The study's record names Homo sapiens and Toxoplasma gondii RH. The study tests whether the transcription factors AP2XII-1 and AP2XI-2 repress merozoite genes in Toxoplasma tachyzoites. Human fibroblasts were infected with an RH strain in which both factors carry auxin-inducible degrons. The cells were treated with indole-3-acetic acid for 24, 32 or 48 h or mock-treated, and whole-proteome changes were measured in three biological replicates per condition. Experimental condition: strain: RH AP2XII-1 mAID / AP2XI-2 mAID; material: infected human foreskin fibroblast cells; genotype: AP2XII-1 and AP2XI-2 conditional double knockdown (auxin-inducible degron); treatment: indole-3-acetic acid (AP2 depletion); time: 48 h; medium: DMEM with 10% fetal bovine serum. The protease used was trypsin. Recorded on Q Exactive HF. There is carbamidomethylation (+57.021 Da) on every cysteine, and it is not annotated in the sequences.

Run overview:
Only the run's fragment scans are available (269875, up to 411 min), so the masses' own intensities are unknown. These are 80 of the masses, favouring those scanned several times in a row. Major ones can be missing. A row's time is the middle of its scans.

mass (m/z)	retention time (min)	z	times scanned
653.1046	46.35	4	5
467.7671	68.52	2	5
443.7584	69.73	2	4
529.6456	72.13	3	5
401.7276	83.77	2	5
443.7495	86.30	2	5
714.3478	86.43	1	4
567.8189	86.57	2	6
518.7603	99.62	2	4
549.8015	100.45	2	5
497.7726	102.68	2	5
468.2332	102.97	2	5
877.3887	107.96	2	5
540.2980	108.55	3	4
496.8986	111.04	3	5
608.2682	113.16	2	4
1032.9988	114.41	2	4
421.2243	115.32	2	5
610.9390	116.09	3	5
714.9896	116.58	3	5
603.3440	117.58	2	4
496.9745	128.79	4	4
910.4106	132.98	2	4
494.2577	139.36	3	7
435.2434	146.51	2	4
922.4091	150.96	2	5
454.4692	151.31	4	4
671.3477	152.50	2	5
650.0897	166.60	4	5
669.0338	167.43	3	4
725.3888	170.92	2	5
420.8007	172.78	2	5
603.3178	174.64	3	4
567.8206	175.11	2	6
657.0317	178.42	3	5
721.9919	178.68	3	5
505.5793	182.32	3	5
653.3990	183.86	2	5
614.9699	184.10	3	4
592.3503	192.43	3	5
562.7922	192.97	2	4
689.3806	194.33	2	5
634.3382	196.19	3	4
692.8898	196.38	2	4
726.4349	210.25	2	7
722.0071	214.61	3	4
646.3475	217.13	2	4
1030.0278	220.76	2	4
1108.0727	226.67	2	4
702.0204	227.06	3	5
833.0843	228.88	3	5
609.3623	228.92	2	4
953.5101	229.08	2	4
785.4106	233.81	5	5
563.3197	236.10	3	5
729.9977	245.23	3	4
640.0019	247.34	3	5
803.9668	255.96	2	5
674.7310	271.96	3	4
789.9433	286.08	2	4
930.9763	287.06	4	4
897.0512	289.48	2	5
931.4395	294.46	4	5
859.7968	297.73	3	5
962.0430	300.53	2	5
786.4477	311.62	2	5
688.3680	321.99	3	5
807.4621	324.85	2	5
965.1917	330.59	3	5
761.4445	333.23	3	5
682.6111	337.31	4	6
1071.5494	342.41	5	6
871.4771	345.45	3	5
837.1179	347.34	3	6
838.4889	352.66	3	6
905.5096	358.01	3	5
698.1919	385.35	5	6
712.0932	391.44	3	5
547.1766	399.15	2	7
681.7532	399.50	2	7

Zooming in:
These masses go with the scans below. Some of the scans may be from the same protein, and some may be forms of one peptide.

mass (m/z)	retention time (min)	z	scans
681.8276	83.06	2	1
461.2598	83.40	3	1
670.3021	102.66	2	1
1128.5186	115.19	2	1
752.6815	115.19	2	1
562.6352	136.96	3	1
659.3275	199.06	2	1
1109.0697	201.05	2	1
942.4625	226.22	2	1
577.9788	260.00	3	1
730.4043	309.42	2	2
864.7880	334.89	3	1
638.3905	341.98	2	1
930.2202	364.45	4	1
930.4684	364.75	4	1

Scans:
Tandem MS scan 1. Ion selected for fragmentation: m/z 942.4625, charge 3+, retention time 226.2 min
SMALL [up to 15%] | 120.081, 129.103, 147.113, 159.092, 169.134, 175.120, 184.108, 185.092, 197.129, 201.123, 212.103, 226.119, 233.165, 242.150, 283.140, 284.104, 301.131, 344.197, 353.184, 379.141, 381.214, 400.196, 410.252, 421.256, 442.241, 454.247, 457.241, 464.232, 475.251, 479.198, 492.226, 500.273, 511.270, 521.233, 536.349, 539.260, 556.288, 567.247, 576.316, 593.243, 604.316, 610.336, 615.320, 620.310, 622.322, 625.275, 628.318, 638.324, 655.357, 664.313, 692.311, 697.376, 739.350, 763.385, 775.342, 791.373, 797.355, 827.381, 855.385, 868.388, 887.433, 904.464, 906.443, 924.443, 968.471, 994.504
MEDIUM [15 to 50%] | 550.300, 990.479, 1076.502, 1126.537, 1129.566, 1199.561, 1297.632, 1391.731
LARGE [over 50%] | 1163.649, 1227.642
Ions assigned:
147.113 y1+ +K
475.251 y4+ +AQE
622.322 y5+ +F
994.504 y9+
604.316 y12++ +AAA
990.479 y19++
1076.502 y21++ +GD
1199.561 y23++ +FV
1297.632 y25++ +PV
129.103 y1-H2O+
457.241 y4-H2O+
212.103 b2-H2O+
906.443 b18-H2O++
344.197 int PVF
120.081 F immonium
Ranked matches:
#1 QTPVFVGDSGERDVEAAAGMALFAQEK selected as M+2 [0.90]
Source protein: Uncharacterized protein (TGRH88_051660, A0A7J6JXD8, Toxoplasma gondii)

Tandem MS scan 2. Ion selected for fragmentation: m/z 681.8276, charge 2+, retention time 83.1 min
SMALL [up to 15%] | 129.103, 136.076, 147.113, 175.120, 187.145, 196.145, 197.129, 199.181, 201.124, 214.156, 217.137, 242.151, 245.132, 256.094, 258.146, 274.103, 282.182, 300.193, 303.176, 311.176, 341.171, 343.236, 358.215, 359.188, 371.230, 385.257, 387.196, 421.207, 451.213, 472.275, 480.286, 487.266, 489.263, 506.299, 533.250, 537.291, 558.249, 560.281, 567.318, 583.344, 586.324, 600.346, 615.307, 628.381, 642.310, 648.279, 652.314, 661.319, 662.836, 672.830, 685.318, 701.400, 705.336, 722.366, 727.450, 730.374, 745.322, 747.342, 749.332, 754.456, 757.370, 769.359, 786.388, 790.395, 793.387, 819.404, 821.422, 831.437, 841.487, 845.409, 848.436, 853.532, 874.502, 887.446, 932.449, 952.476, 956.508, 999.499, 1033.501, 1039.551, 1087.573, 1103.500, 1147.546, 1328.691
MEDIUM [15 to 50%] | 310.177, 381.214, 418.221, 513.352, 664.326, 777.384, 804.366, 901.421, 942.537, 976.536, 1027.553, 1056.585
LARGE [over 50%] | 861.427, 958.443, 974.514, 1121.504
Ions assigned:
175.120 y1+ +R
418.221 y3+ +WG
533.250 y4+ +D
648.279 y5+ +D
747.342 y6+ +V
804.366 y7+ +G
901.421 y8+ +P
451.213 y8++
958.443 y9+ +G
1121.504 y10+ +Y
242.151 b2+ +QI
1103.500 y10-H2O+
214.156 a2+
136.076 Y immonium
Ranked matches:
#1 QIYGPGVDDWGR [0.99]
Source protein: Uncharacterized protein (TGRH88_051660, A0A7J6JXD8, Toxoplasma gondii)
Further peaks fit a co-eluting peptide: MILIQDGSQNTNVDKPLR/3 at m/z 681.36, with b2+ 245.132, b3+ 358.215, y3+ 385.257, y4+ 513.352, y5+ 628.381, y6+ 727.450, y7+ 841.487, y8+ 942.537, y9+ 1056.585, y12+ 1328.691

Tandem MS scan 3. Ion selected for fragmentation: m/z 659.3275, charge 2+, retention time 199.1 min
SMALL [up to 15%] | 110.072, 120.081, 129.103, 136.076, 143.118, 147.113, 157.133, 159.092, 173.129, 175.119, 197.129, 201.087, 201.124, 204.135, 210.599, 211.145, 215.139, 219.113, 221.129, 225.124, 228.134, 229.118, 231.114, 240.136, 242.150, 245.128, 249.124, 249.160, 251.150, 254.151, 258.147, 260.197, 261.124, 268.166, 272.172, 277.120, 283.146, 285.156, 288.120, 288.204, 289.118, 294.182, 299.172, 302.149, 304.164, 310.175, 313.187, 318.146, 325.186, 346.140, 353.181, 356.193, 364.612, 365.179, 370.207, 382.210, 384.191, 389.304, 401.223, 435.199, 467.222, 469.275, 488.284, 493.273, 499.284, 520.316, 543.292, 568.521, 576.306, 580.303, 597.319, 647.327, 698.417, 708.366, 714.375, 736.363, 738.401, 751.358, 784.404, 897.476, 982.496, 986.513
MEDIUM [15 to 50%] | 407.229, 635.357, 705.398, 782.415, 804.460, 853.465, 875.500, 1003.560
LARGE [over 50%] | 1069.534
Ions assigned:
175.119 y1+ +R
288.204 y2+ +I
488.284 y4+ +AE
635.357 y5+ +F
782.415 y6+ +F
853.465 y7+ +A
982.496 y8+ +E
1069.534 y9+ +S
249.124 b2+ +TF
231.114 b2-H2O+
318.146 b3-H2O+
221.129 a2+
201.087 int EA
219.113 int AF
288.120 int SEA
120.081 F immonium
Ranked matches:
#1 TFSEAFFAEIR [0.99]
Source protein: Mitochondrial import inner membrane translocase subunit TIM50 (TGVEG_283590, V4ZDR5, Toxoplasma gondii)
Further peaks fit a co-eluting peptide: SLLQAVANLPYK/2 at m/z 658.88, with y1+ 147.113, b2+ 201.124, y2+ 310.175, y3+ 407.229, y4+ 520.316, y6+ 705.398, y7+ 804.460, y8+ 875.500, y9+ 1003.560

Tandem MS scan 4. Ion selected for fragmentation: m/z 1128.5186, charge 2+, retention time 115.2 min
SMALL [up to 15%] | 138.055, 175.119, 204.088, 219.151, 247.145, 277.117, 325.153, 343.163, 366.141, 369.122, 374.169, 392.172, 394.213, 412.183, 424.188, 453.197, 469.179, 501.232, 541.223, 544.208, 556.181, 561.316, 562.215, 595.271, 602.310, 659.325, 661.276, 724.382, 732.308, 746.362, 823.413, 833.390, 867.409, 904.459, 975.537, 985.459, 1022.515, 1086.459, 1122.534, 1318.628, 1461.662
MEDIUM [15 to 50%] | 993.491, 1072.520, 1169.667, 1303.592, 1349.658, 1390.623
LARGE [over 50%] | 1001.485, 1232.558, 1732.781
Ions assigned:
175.119 y1+ +R
392.172 y3+ +CG
602.310 y5+ +PL
659.325 y6+ +G
746.362 y7+ +S
833.390 y8+ +S
1001.485 y10+ +PA
1072.520 y11+ +A
1232.558 y12+ +C
1303.592 y13+ +A
1390.623 y14+ +S
1461.662 y15+ +A
1732.781 y18+ +PSS
247.145 b2+ +VF
394.213 b3+ +F
219.151 a2+
277.117 int FE
343.163 int PSSA
424.188 int FFE
501.232 int PSSASA
Ranked matches:
#1 VFFEPSSASACAPASSGPLCGR selected as M+1 [0.99]
Source protein: Cytochrome b5 family heme/steroid binding domain-containing protein (TGRH88_052730, A0A7J6JZG0, Toxoplasma gondii)

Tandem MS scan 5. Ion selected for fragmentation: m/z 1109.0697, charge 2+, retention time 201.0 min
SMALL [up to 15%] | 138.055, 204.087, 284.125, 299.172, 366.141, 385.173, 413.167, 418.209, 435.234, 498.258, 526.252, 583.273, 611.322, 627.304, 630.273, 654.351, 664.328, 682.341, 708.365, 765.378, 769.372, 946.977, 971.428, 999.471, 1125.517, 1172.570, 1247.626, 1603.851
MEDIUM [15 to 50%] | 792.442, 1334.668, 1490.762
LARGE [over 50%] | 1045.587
Ions assigned:
435.234 y3+ +PYR
792.442 y6+ +PFI
1045.587 y9+ +PGV
1247.626 y11+ +SD
1334.668 y12+ +S
1490.762 y14+ +GV
1603.851 y15+ +L
418.209 y3-NH3+
708.365 b7-H2O+
765.378 b8-H2O+
284.125 int PAD
413.167 int PADE
526.252 int PADEL
583.273 int PADELG
Ranked matches:
#1 TVPADELGVSSDPGVPFIPYR selected as M+1 [0.90]
Source protein: Uncharacterized protein (TGRH88_051660, A0A7J6JXD8, Toxoplasma gondii)

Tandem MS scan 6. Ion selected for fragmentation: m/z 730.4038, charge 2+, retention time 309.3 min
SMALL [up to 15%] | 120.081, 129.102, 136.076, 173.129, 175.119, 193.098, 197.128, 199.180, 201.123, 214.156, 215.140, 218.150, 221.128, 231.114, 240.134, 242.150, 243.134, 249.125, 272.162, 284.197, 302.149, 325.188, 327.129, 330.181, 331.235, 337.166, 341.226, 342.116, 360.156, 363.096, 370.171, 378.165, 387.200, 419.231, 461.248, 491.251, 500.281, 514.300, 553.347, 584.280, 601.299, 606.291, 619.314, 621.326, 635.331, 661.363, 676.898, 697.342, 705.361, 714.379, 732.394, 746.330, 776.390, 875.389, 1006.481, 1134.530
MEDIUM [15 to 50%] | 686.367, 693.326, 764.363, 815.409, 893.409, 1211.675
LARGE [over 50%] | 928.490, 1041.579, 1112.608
Ions assigned:
175.119 y1+ +R
387.200 y3+ +PD
500.281 y4+ +L
686.367 y5+ +W
815.409 y6+ +E
928.490 y7+ +L
1041.579 y8+ +L
1112.608 y9+ +A
1211.675 y10+ +V
249.125 b2+ +FT
419.231 b4+ +VA
370.171 y3-NH3+
231.114 b2-H2O+
330.181 b3-H2O+
514.300 b5-H2O+
221.128 a2+
173.129 int TV-CO
201.123 int TV
215.140 int LE-CO
243.134 int LE
272.162 int TVA
284.197 int VAL
120.081 F immonium
Ranked matches:
#1 FTVALLEWLPDR [0.99]
Source protein: Cytochrome b5 family heme/steroid binding domain-containing protein (TGRH88_052730, A0A7J6JZG0, Toxoplasma gondii)

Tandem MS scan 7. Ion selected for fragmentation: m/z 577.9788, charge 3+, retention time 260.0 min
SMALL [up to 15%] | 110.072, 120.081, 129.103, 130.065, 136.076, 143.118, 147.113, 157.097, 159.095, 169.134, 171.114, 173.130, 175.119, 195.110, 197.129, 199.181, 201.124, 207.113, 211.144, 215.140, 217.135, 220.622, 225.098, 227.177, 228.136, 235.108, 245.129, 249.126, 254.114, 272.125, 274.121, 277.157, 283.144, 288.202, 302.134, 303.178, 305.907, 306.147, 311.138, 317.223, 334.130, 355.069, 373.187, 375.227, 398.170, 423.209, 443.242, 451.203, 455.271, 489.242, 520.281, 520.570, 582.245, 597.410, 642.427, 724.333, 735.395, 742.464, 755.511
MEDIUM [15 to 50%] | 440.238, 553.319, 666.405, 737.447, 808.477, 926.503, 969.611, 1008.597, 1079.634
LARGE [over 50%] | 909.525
Ions assigned:
175.119 y1+ +R
303.178 y3+ +GA
440.238 y4+ +H
220.622 y4++
553.319 y5+ +I
666.405 y6+ +L
737.447 y7+ +A
808.477 y8+ +A
909.525 y9+ +T
455.271 y9++
1008.597 y10+ +V
1079.634 y11+ +A
272.125 b3+ +SPS
724.333 b7+
423.209 y4-NH3+
254.114 b3-H2O+
157.097 a2+
143.118 int AV-CO
171.114 int AV
173.130 int VT-CO
199.181 int LI-CO
201.124 int VT
207.113 int SF-CO
227.177 int LI
235.108 int SF
283.144 int FY-CO
306.147 int YAA
311.138 int FY
398.170 int SFY
110.072 H immonium
120.081 F immonium
136.076 Y immonium
Ranked matches:
#1 SPSFYAAVTAALIHGAR [0.99]
Source protein: Uncharacterized protein (TGRH88_051660, A0A7J6JXD8, Toxoplasma gondii)

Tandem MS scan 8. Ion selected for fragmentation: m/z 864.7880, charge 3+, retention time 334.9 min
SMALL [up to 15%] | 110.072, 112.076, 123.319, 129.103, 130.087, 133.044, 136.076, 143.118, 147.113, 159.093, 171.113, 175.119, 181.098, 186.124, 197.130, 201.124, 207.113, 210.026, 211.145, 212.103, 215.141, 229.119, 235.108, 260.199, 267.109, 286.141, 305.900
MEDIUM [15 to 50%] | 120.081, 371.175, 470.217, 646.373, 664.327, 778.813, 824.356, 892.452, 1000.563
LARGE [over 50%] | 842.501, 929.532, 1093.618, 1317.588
Ions assigned:
147.113 y1+ +K
260.199 y2+ +L
646.373 y6+
842.501 y8+ +PV
929.532 y9+ +S
1000.563 y10+ +A
235.108 b2+ +SF
129.103 y1-H2O+
130.087 y1-NH3+
207.113 a2+
197.130 int PV
201.124 int DL-CO
211.145 int PL
215.141 int TL
229.119 int DL
371.175 int PLC
120.081 F immonium
133.044 C(cam) immonium
Ranked matches:
#1 SFFSPLCPFTPPTLASPVSADLLK [0.90]
Source protein: Cytochrome b5 family heme/steroid binding domain-containing protein (TGRH88_052730, A0A7J6JZG0, Toxoplasma gondii)

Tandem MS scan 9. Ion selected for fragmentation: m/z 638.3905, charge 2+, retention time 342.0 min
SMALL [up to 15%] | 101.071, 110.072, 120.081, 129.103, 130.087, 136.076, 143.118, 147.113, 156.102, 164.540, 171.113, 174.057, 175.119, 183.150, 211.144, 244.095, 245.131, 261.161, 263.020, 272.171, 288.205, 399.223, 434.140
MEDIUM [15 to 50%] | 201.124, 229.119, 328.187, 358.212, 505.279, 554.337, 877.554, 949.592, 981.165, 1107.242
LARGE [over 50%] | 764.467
Ions assigned:
147.113 y1+ +K
554.337 y4+ +FFL
764.467 y6+ +PI
877.554 y7+ +L
229.119 b2+ +DI
328.187 b3+ +V
399.223 b4+ +A
129.103 y1-H2O+
130.087 y1-NH3+
201.124 a2+
143.118 int VA-CO
171.113 int VA
183.150 int LP-CO
211.144 int LP
261.161 int IF
358.212 int PIF
505.279 int PIFF
120.081 F immonium
Ranked matches:
#1 DIVALPIFFLK [0.99]
Source protein: Uncharacterized protein (TGRH88_051660, A0A7J6JXD8, Toxoplasma gondii)

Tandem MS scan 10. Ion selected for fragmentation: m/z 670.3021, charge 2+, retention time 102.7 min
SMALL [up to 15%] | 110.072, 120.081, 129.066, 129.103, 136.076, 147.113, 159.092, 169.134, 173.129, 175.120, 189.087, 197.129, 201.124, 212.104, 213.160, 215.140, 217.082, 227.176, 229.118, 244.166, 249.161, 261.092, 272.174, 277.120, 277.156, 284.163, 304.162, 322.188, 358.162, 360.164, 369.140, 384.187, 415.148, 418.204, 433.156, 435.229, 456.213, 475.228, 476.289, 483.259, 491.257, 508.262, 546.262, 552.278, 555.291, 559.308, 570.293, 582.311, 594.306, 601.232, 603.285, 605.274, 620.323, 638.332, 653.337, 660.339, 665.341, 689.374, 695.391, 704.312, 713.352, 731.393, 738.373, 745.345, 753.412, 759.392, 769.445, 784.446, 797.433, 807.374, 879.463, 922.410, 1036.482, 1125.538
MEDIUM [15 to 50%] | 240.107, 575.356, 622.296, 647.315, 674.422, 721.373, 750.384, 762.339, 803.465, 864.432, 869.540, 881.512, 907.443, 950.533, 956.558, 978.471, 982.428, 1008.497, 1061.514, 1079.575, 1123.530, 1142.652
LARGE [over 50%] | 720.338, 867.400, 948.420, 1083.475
Ions assigned:
175.120 y1+ +R
304.162 y2+ +E
418.204 y4+ +GG
475.228 y5+ +G
622.296 y6+ +F
721.373 y7+ +V
907.443 y8+ +W
1008.497 y9+ +T
1123.530 y10+ +D
217.082 b2+ +DT
433.156 b4+ +DT
922.410 b8+
605.274 y6-NH3+
415.148 b4-H2O+
601.232 b5-H2O+
189.087 a2+
120.081 F immonium
159.092 W immonium
Ranked matches:
#1 DTDTWVFGGGER [0.99]
Source protein: Uncharacterized protein (TGRH88_051660, A0A7J6JXD8, Toxoplasma gondii)
Further peaks fit a co-eluting peptide: LYIWDTGGQER/2 at m/z 669.33, with b2+ 277.156, y5+ 546.262, y6+ 647.315, y7+ 762.339, y8+ 948.420

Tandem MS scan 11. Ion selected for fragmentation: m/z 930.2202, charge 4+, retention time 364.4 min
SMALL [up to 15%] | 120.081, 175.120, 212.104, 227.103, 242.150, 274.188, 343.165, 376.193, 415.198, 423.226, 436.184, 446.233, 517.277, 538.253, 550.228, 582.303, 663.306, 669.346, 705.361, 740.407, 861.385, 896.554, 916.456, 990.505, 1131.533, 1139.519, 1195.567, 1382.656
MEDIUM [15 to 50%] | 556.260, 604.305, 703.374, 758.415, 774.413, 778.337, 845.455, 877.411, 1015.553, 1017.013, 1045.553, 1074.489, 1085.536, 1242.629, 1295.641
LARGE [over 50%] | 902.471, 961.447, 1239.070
Ions assigned:
175.120 y1+ +R
274.188 y2+ +V
446.233 y4+ +GD
517.277 y5+ +A
604.305 y6+ +S
703.374 y7+ +V
774.413 y8+ +A
845.455 y9+ +A
423.226 y9++
902.471 y10+ +G
1015.553 y11+ +I
582.303 b5+
961.447 b17++
1074.489 b19++ +PE
1239.070 b22++ +LTD
227.103 int PE
242.150 int IGA
343.165 int AGDV
556.260 int PELTD
669.346 int PELTDL
120.081 F immonium
Ranked matches:
#1 VTPFHGEAQEM[Oxidation]LEDHALPELTDLLIGAAVSAGDVR [0.90]
Source protein: Mitochondrial import inner membrane translocase subunit TIM50 (TGVEG_283590, V4ZDR5, Toxoplasma gondii)

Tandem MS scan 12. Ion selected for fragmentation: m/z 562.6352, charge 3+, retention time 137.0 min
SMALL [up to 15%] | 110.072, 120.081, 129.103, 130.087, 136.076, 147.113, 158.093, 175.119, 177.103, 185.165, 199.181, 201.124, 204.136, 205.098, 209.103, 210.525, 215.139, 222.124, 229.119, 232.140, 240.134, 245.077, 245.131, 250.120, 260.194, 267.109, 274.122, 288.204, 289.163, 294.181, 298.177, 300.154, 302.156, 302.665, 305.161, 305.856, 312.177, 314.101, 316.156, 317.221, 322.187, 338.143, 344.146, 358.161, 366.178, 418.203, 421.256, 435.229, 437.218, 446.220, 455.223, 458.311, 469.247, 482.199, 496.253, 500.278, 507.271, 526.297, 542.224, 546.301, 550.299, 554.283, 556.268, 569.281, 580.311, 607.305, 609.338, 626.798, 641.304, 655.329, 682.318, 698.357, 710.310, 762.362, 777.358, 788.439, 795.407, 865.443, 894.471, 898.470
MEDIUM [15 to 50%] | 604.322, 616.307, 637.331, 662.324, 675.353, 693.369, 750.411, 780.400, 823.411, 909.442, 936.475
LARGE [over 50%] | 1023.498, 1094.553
Ions assigned:
175.119 y1+ +R
322.187 y2+ +F
421.256 y3+ +V
550.299 y4+ +E
637.331 y5+ +S
750.411 y6+ +I
865.443 y7+ +D
1094.553 y10+ +AGT
616.307 y11++ +H
936.475 b9+
158.093 y1-NH3+
305.161 y2-NH3+
607.305 y11-H2O++
199.181 a2+
201.124 int IS
209.103 int HA
229.119 int VE
267.109 int EH
338.143 int EHA
366.178 int VEH
437.218 int VEHA
110.072 H immonium
120.081 F immonium
Ranked matches:
#1 ILVEHAGTDISEVFR [0.99]
Source protein: Cytochrome b5 family heme/steroid binding domain-containing protein (TGRH88_052730, A0A7J6JZG0, Toxoplasma gondii)

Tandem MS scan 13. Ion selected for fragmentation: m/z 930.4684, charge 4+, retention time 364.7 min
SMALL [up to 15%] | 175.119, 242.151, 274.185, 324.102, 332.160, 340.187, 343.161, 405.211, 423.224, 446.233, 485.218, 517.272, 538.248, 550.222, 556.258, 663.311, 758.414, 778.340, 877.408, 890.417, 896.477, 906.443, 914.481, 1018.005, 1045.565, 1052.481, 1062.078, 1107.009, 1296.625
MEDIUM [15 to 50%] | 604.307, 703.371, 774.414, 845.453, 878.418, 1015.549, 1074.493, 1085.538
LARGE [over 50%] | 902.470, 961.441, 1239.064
Ions assigned:
175.119 y1+ +R
274.185 y2+ +V
446.233 y4+ +GD
517.272 y5+ +A
604.307 y6+ +S
703.371 y7+ +V
774.414 y8+ +A
845.453 y9+ +A
423.224 y9++
902.470 y10+ +G
1015.549 y11+ +I
961.441 b17++
1074.493 b19++ +PE
1239.064 b22++ +LTD
242.151 int IGA
340.187 int LPE
343.161 int AGDV
556.258 int PELTD
Ranked matches:
#1 VTPFHGEAQEM[Oxidation]LEDHALPELTDLLIGAAVSAGDVR selected as M+1 [0.85]
#2 none of these [0.15]
Source protein: Mitochondrial import inner membrane translocase subunit TIM50 (TGVEG_283590, V4ZDR5, Toxoplasma gondii)

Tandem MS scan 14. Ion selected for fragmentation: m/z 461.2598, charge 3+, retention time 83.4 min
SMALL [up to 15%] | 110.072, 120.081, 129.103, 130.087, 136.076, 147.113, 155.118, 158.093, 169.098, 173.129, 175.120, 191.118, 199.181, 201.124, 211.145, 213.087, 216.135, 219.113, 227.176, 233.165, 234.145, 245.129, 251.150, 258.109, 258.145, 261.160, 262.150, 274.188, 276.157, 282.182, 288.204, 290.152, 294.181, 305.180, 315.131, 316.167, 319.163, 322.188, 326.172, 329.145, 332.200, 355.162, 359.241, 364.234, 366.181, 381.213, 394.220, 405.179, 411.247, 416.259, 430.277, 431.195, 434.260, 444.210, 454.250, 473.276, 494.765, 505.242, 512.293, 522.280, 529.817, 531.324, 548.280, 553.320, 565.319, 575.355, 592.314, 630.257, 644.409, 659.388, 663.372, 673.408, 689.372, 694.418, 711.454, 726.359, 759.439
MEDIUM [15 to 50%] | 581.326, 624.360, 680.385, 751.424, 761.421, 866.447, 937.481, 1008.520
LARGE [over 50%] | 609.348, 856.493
Ions assigned:
175.120 y1+ +R
274.188 y2+ +V
411.247 y3+ +H
512.293 y4+ +T
609.348 y5+ +P
305.180 y5++
680.385 y6+ +A
751.424 y7+ +A
866.447 y8+ +D
937.481 y9+ +A
1008.520 y10+ +A
227.176 b2+ +LL
158.093 y1-NH3+
394.220 y3-NH3+
592.314 y5-NH3+
199.181 a2+
169.098 int AP
191.118 int FA-CO
219.113 int FA
233.165 int LF-CO
258.109 int AAD
261.160 int LF
290.152 int FAA
329.145 int AADA
332.200 int LFA
355.162 int DAAP
405.179 int FAAD
110.072 H immonium
120.081 F immonium
Ranked matches:
#1 LLFAADAAPTHVR [0.99]
Source protein: Cytochrome b5 family heme/steroid binding domain-containing protein (TGRH88_052730, A0A7J6JZG0, Toxoplasma gondii)

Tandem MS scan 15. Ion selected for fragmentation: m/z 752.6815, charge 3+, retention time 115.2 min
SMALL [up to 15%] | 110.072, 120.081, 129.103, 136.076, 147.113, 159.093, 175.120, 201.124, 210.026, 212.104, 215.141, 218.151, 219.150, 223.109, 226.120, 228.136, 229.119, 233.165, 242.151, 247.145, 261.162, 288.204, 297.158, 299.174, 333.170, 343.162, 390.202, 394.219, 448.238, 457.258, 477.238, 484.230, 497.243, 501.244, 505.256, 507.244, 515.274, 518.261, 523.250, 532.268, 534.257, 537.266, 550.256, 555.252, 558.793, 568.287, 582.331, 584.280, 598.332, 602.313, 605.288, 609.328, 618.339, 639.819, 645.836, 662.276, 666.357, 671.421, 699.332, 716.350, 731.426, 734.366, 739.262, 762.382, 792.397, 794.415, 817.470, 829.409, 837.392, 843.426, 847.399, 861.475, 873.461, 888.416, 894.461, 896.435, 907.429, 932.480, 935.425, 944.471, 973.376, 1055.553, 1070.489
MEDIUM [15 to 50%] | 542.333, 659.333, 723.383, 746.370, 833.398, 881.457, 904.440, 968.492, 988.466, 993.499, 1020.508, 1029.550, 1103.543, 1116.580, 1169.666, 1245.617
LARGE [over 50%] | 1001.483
Ions assigned:
175.120 y1+ +R
505.256 y4+ +LCG
602.313 y5+ +P
659.333 y6+ +G
746.370 y7+ +S
833.398 y8+ +S
904.440 y9+ +A
1001.483 y10+ +P
501.244 y10++
247.145 b2+ +VF
394.219 b3+ +F
523.250 b4+ +E
847.399 b8-H2O+
219.150 a2+
343.162 int PSSA
120.081 F immonium
Ranked matches:
#1 VFFEPSSASACAPASSGPLCGR selected as M+1 [0.99]
Source protein: Cytochrome b5 family heme/steroid binding domain-containing protein (TGRH88_052730, A0A7J6JZG0, Toxoplasma gondii)

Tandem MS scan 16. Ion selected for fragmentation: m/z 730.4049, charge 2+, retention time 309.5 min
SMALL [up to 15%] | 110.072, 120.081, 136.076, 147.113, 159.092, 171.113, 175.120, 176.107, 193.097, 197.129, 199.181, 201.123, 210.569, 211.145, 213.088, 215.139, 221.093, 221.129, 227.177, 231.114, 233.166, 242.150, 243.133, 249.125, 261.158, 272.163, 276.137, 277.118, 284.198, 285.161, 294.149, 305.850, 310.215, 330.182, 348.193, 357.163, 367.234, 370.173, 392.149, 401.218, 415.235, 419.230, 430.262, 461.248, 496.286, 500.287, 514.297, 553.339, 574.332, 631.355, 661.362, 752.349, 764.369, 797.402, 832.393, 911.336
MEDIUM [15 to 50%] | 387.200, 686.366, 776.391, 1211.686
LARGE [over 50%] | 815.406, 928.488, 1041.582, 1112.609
Same precursor as scan 6 and at about the same time. Shared peaks include scan 6's y3+, y4+, y5+, y6+, y7+, y8+, y9+ and y10+.
Ions assigned:
175.120 y1+ +R
387.200 y3+ +PD
500.287 y4+ +L
686.366 y5+ +W
815.406 y6+ +E
928.488 y7+ +L
1041.582 y8+ +L
1112.609 y9+ +A
1211.686 y10+ +V
249.125 b2+ +FT
348.193 b3+ +V
419.230 b4+ +A
370.173 y3-NH3+
797.402 y6-H2O+
231.114 b2-H2O+
330.182 b3-H2O+
401.218 b4-H2O+
514.297 b5-H2O+
221.129 a2+
171.113 int VA
199.181 int LL-CO
201.123 int TV
211.145 int LP
213.088 int PD
215.139 int LE-CO
227.177 int LL
243.133 int LE
272.163 int TVA
284.198 int VAL
120.081 F immonium
159.092 W immonium
Ranked matches:
#1 FTVALLEWLPDR [0.99]
Source protein: Cytochrome b5 family heme/steroid binding domain-containing protein (TGRH88_052730, A0A7J6JZG0, Toxoplasma gondii)

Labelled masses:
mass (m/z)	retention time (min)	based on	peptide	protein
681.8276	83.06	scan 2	QIYGPGVDDWGR	Uncharacterized protein (A0A7J6JXD8)
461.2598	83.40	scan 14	LLFAADAAPTHVR	Cytochrome b5 family heme/steroid binding domain-containing protein (A0A7J6JZG0)
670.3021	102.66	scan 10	DTDTWVFGGGER	Uncharacterized protein (A0A7J6JXD8)
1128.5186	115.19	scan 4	VFFEPSSASACAPASSGPLCGR selected as M+1	Cytochrome b5 family heme/steroid binding domain-containing protein (A0A7J6JZG0)
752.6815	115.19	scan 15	VFFEPSSASACAPASSGPLCGR selected as M+1	Cytochrome b5 family heme/steroid binding domain-containing protein (A0A7J6JZG0)
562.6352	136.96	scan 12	ILVEHAGTDISEVFR	Cytochrome b5 family heme/steroid binding domain-containing protein (A0A7J6JZG0)
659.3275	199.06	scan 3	TFSEAFFAEIR	Mitochondrial import inner membrane translocase subunit TIM50 (V4ZDR5)
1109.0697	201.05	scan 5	TVPADELGVSSDPGVPFIPYR selected as M+1	Uncharacterized protein (A0A7J6JXD8)
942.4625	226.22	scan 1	QTPVFVGDSGERDVEAAAGMALFAQEK selected as M+2	Uncharacterized protein (A0A7J6JXD8)
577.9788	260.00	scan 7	SPSFYAAVTAALIHGAR	Uncharacterized protein (A0A7J6JXD8)
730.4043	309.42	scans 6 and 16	FTVALLEWLPDR	Cytochrome b5 family heme/steroid binding domain-containing protein (A0A7J6JZG0)
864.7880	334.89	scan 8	SFFSPLCPFTPPTLASPVSADLLK	Cytochrome b5 family heme/steroid binding domain-containing protein (A0A7J6JZG0)
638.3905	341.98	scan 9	DIVALPIFFLK	Uncharacterized protein (A0A7J6JXD8)
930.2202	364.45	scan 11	VTPFHGEAQEM[Oxidation]LEDHALPELTDLLIGAAVSAGDVR	Mitochondrial import inner membrane translocase subunit TIM50 (V4ZDR5)
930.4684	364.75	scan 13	VTPFHGEAQEM[Oxidation]LEDHALPELTDLLIGAAVSAGDVR selected as M+1	Mitochondrial import inner membrane translocase subunit TIM50 (V4ZDR5)

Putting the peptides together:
- Scans 1, 2, 5, 7, 9 and 10: 6 peptides of Uncharacterized protein (TGRH88_051660, A0A7J6JXD8, Toxoplasma gondii). These scans cover residues 159-170, 210-238, 276-302, 421-431 and 488-508 of its 1086 residues.
- Scans 3, 11 and 13: 2 peptides of Mitochondrial import inner membrane translocase subunit TIM50 (TGVEG_283590, V4ZDR5, Toxoplasma gondii). These scans cover residues 239-249 and 410-444 of its 500 residues.
- Scans 4, 6, 8, 12, 14, 15 and 16: 5 peptides of Cytochrome b5 family heme/steroid binding domain-containing protein (TGRH88_052730, A0A7J6JZG0, Toxoplasma gondii). These scans cover residues 24-35, 158-216 and 395-409 of its 431 residues.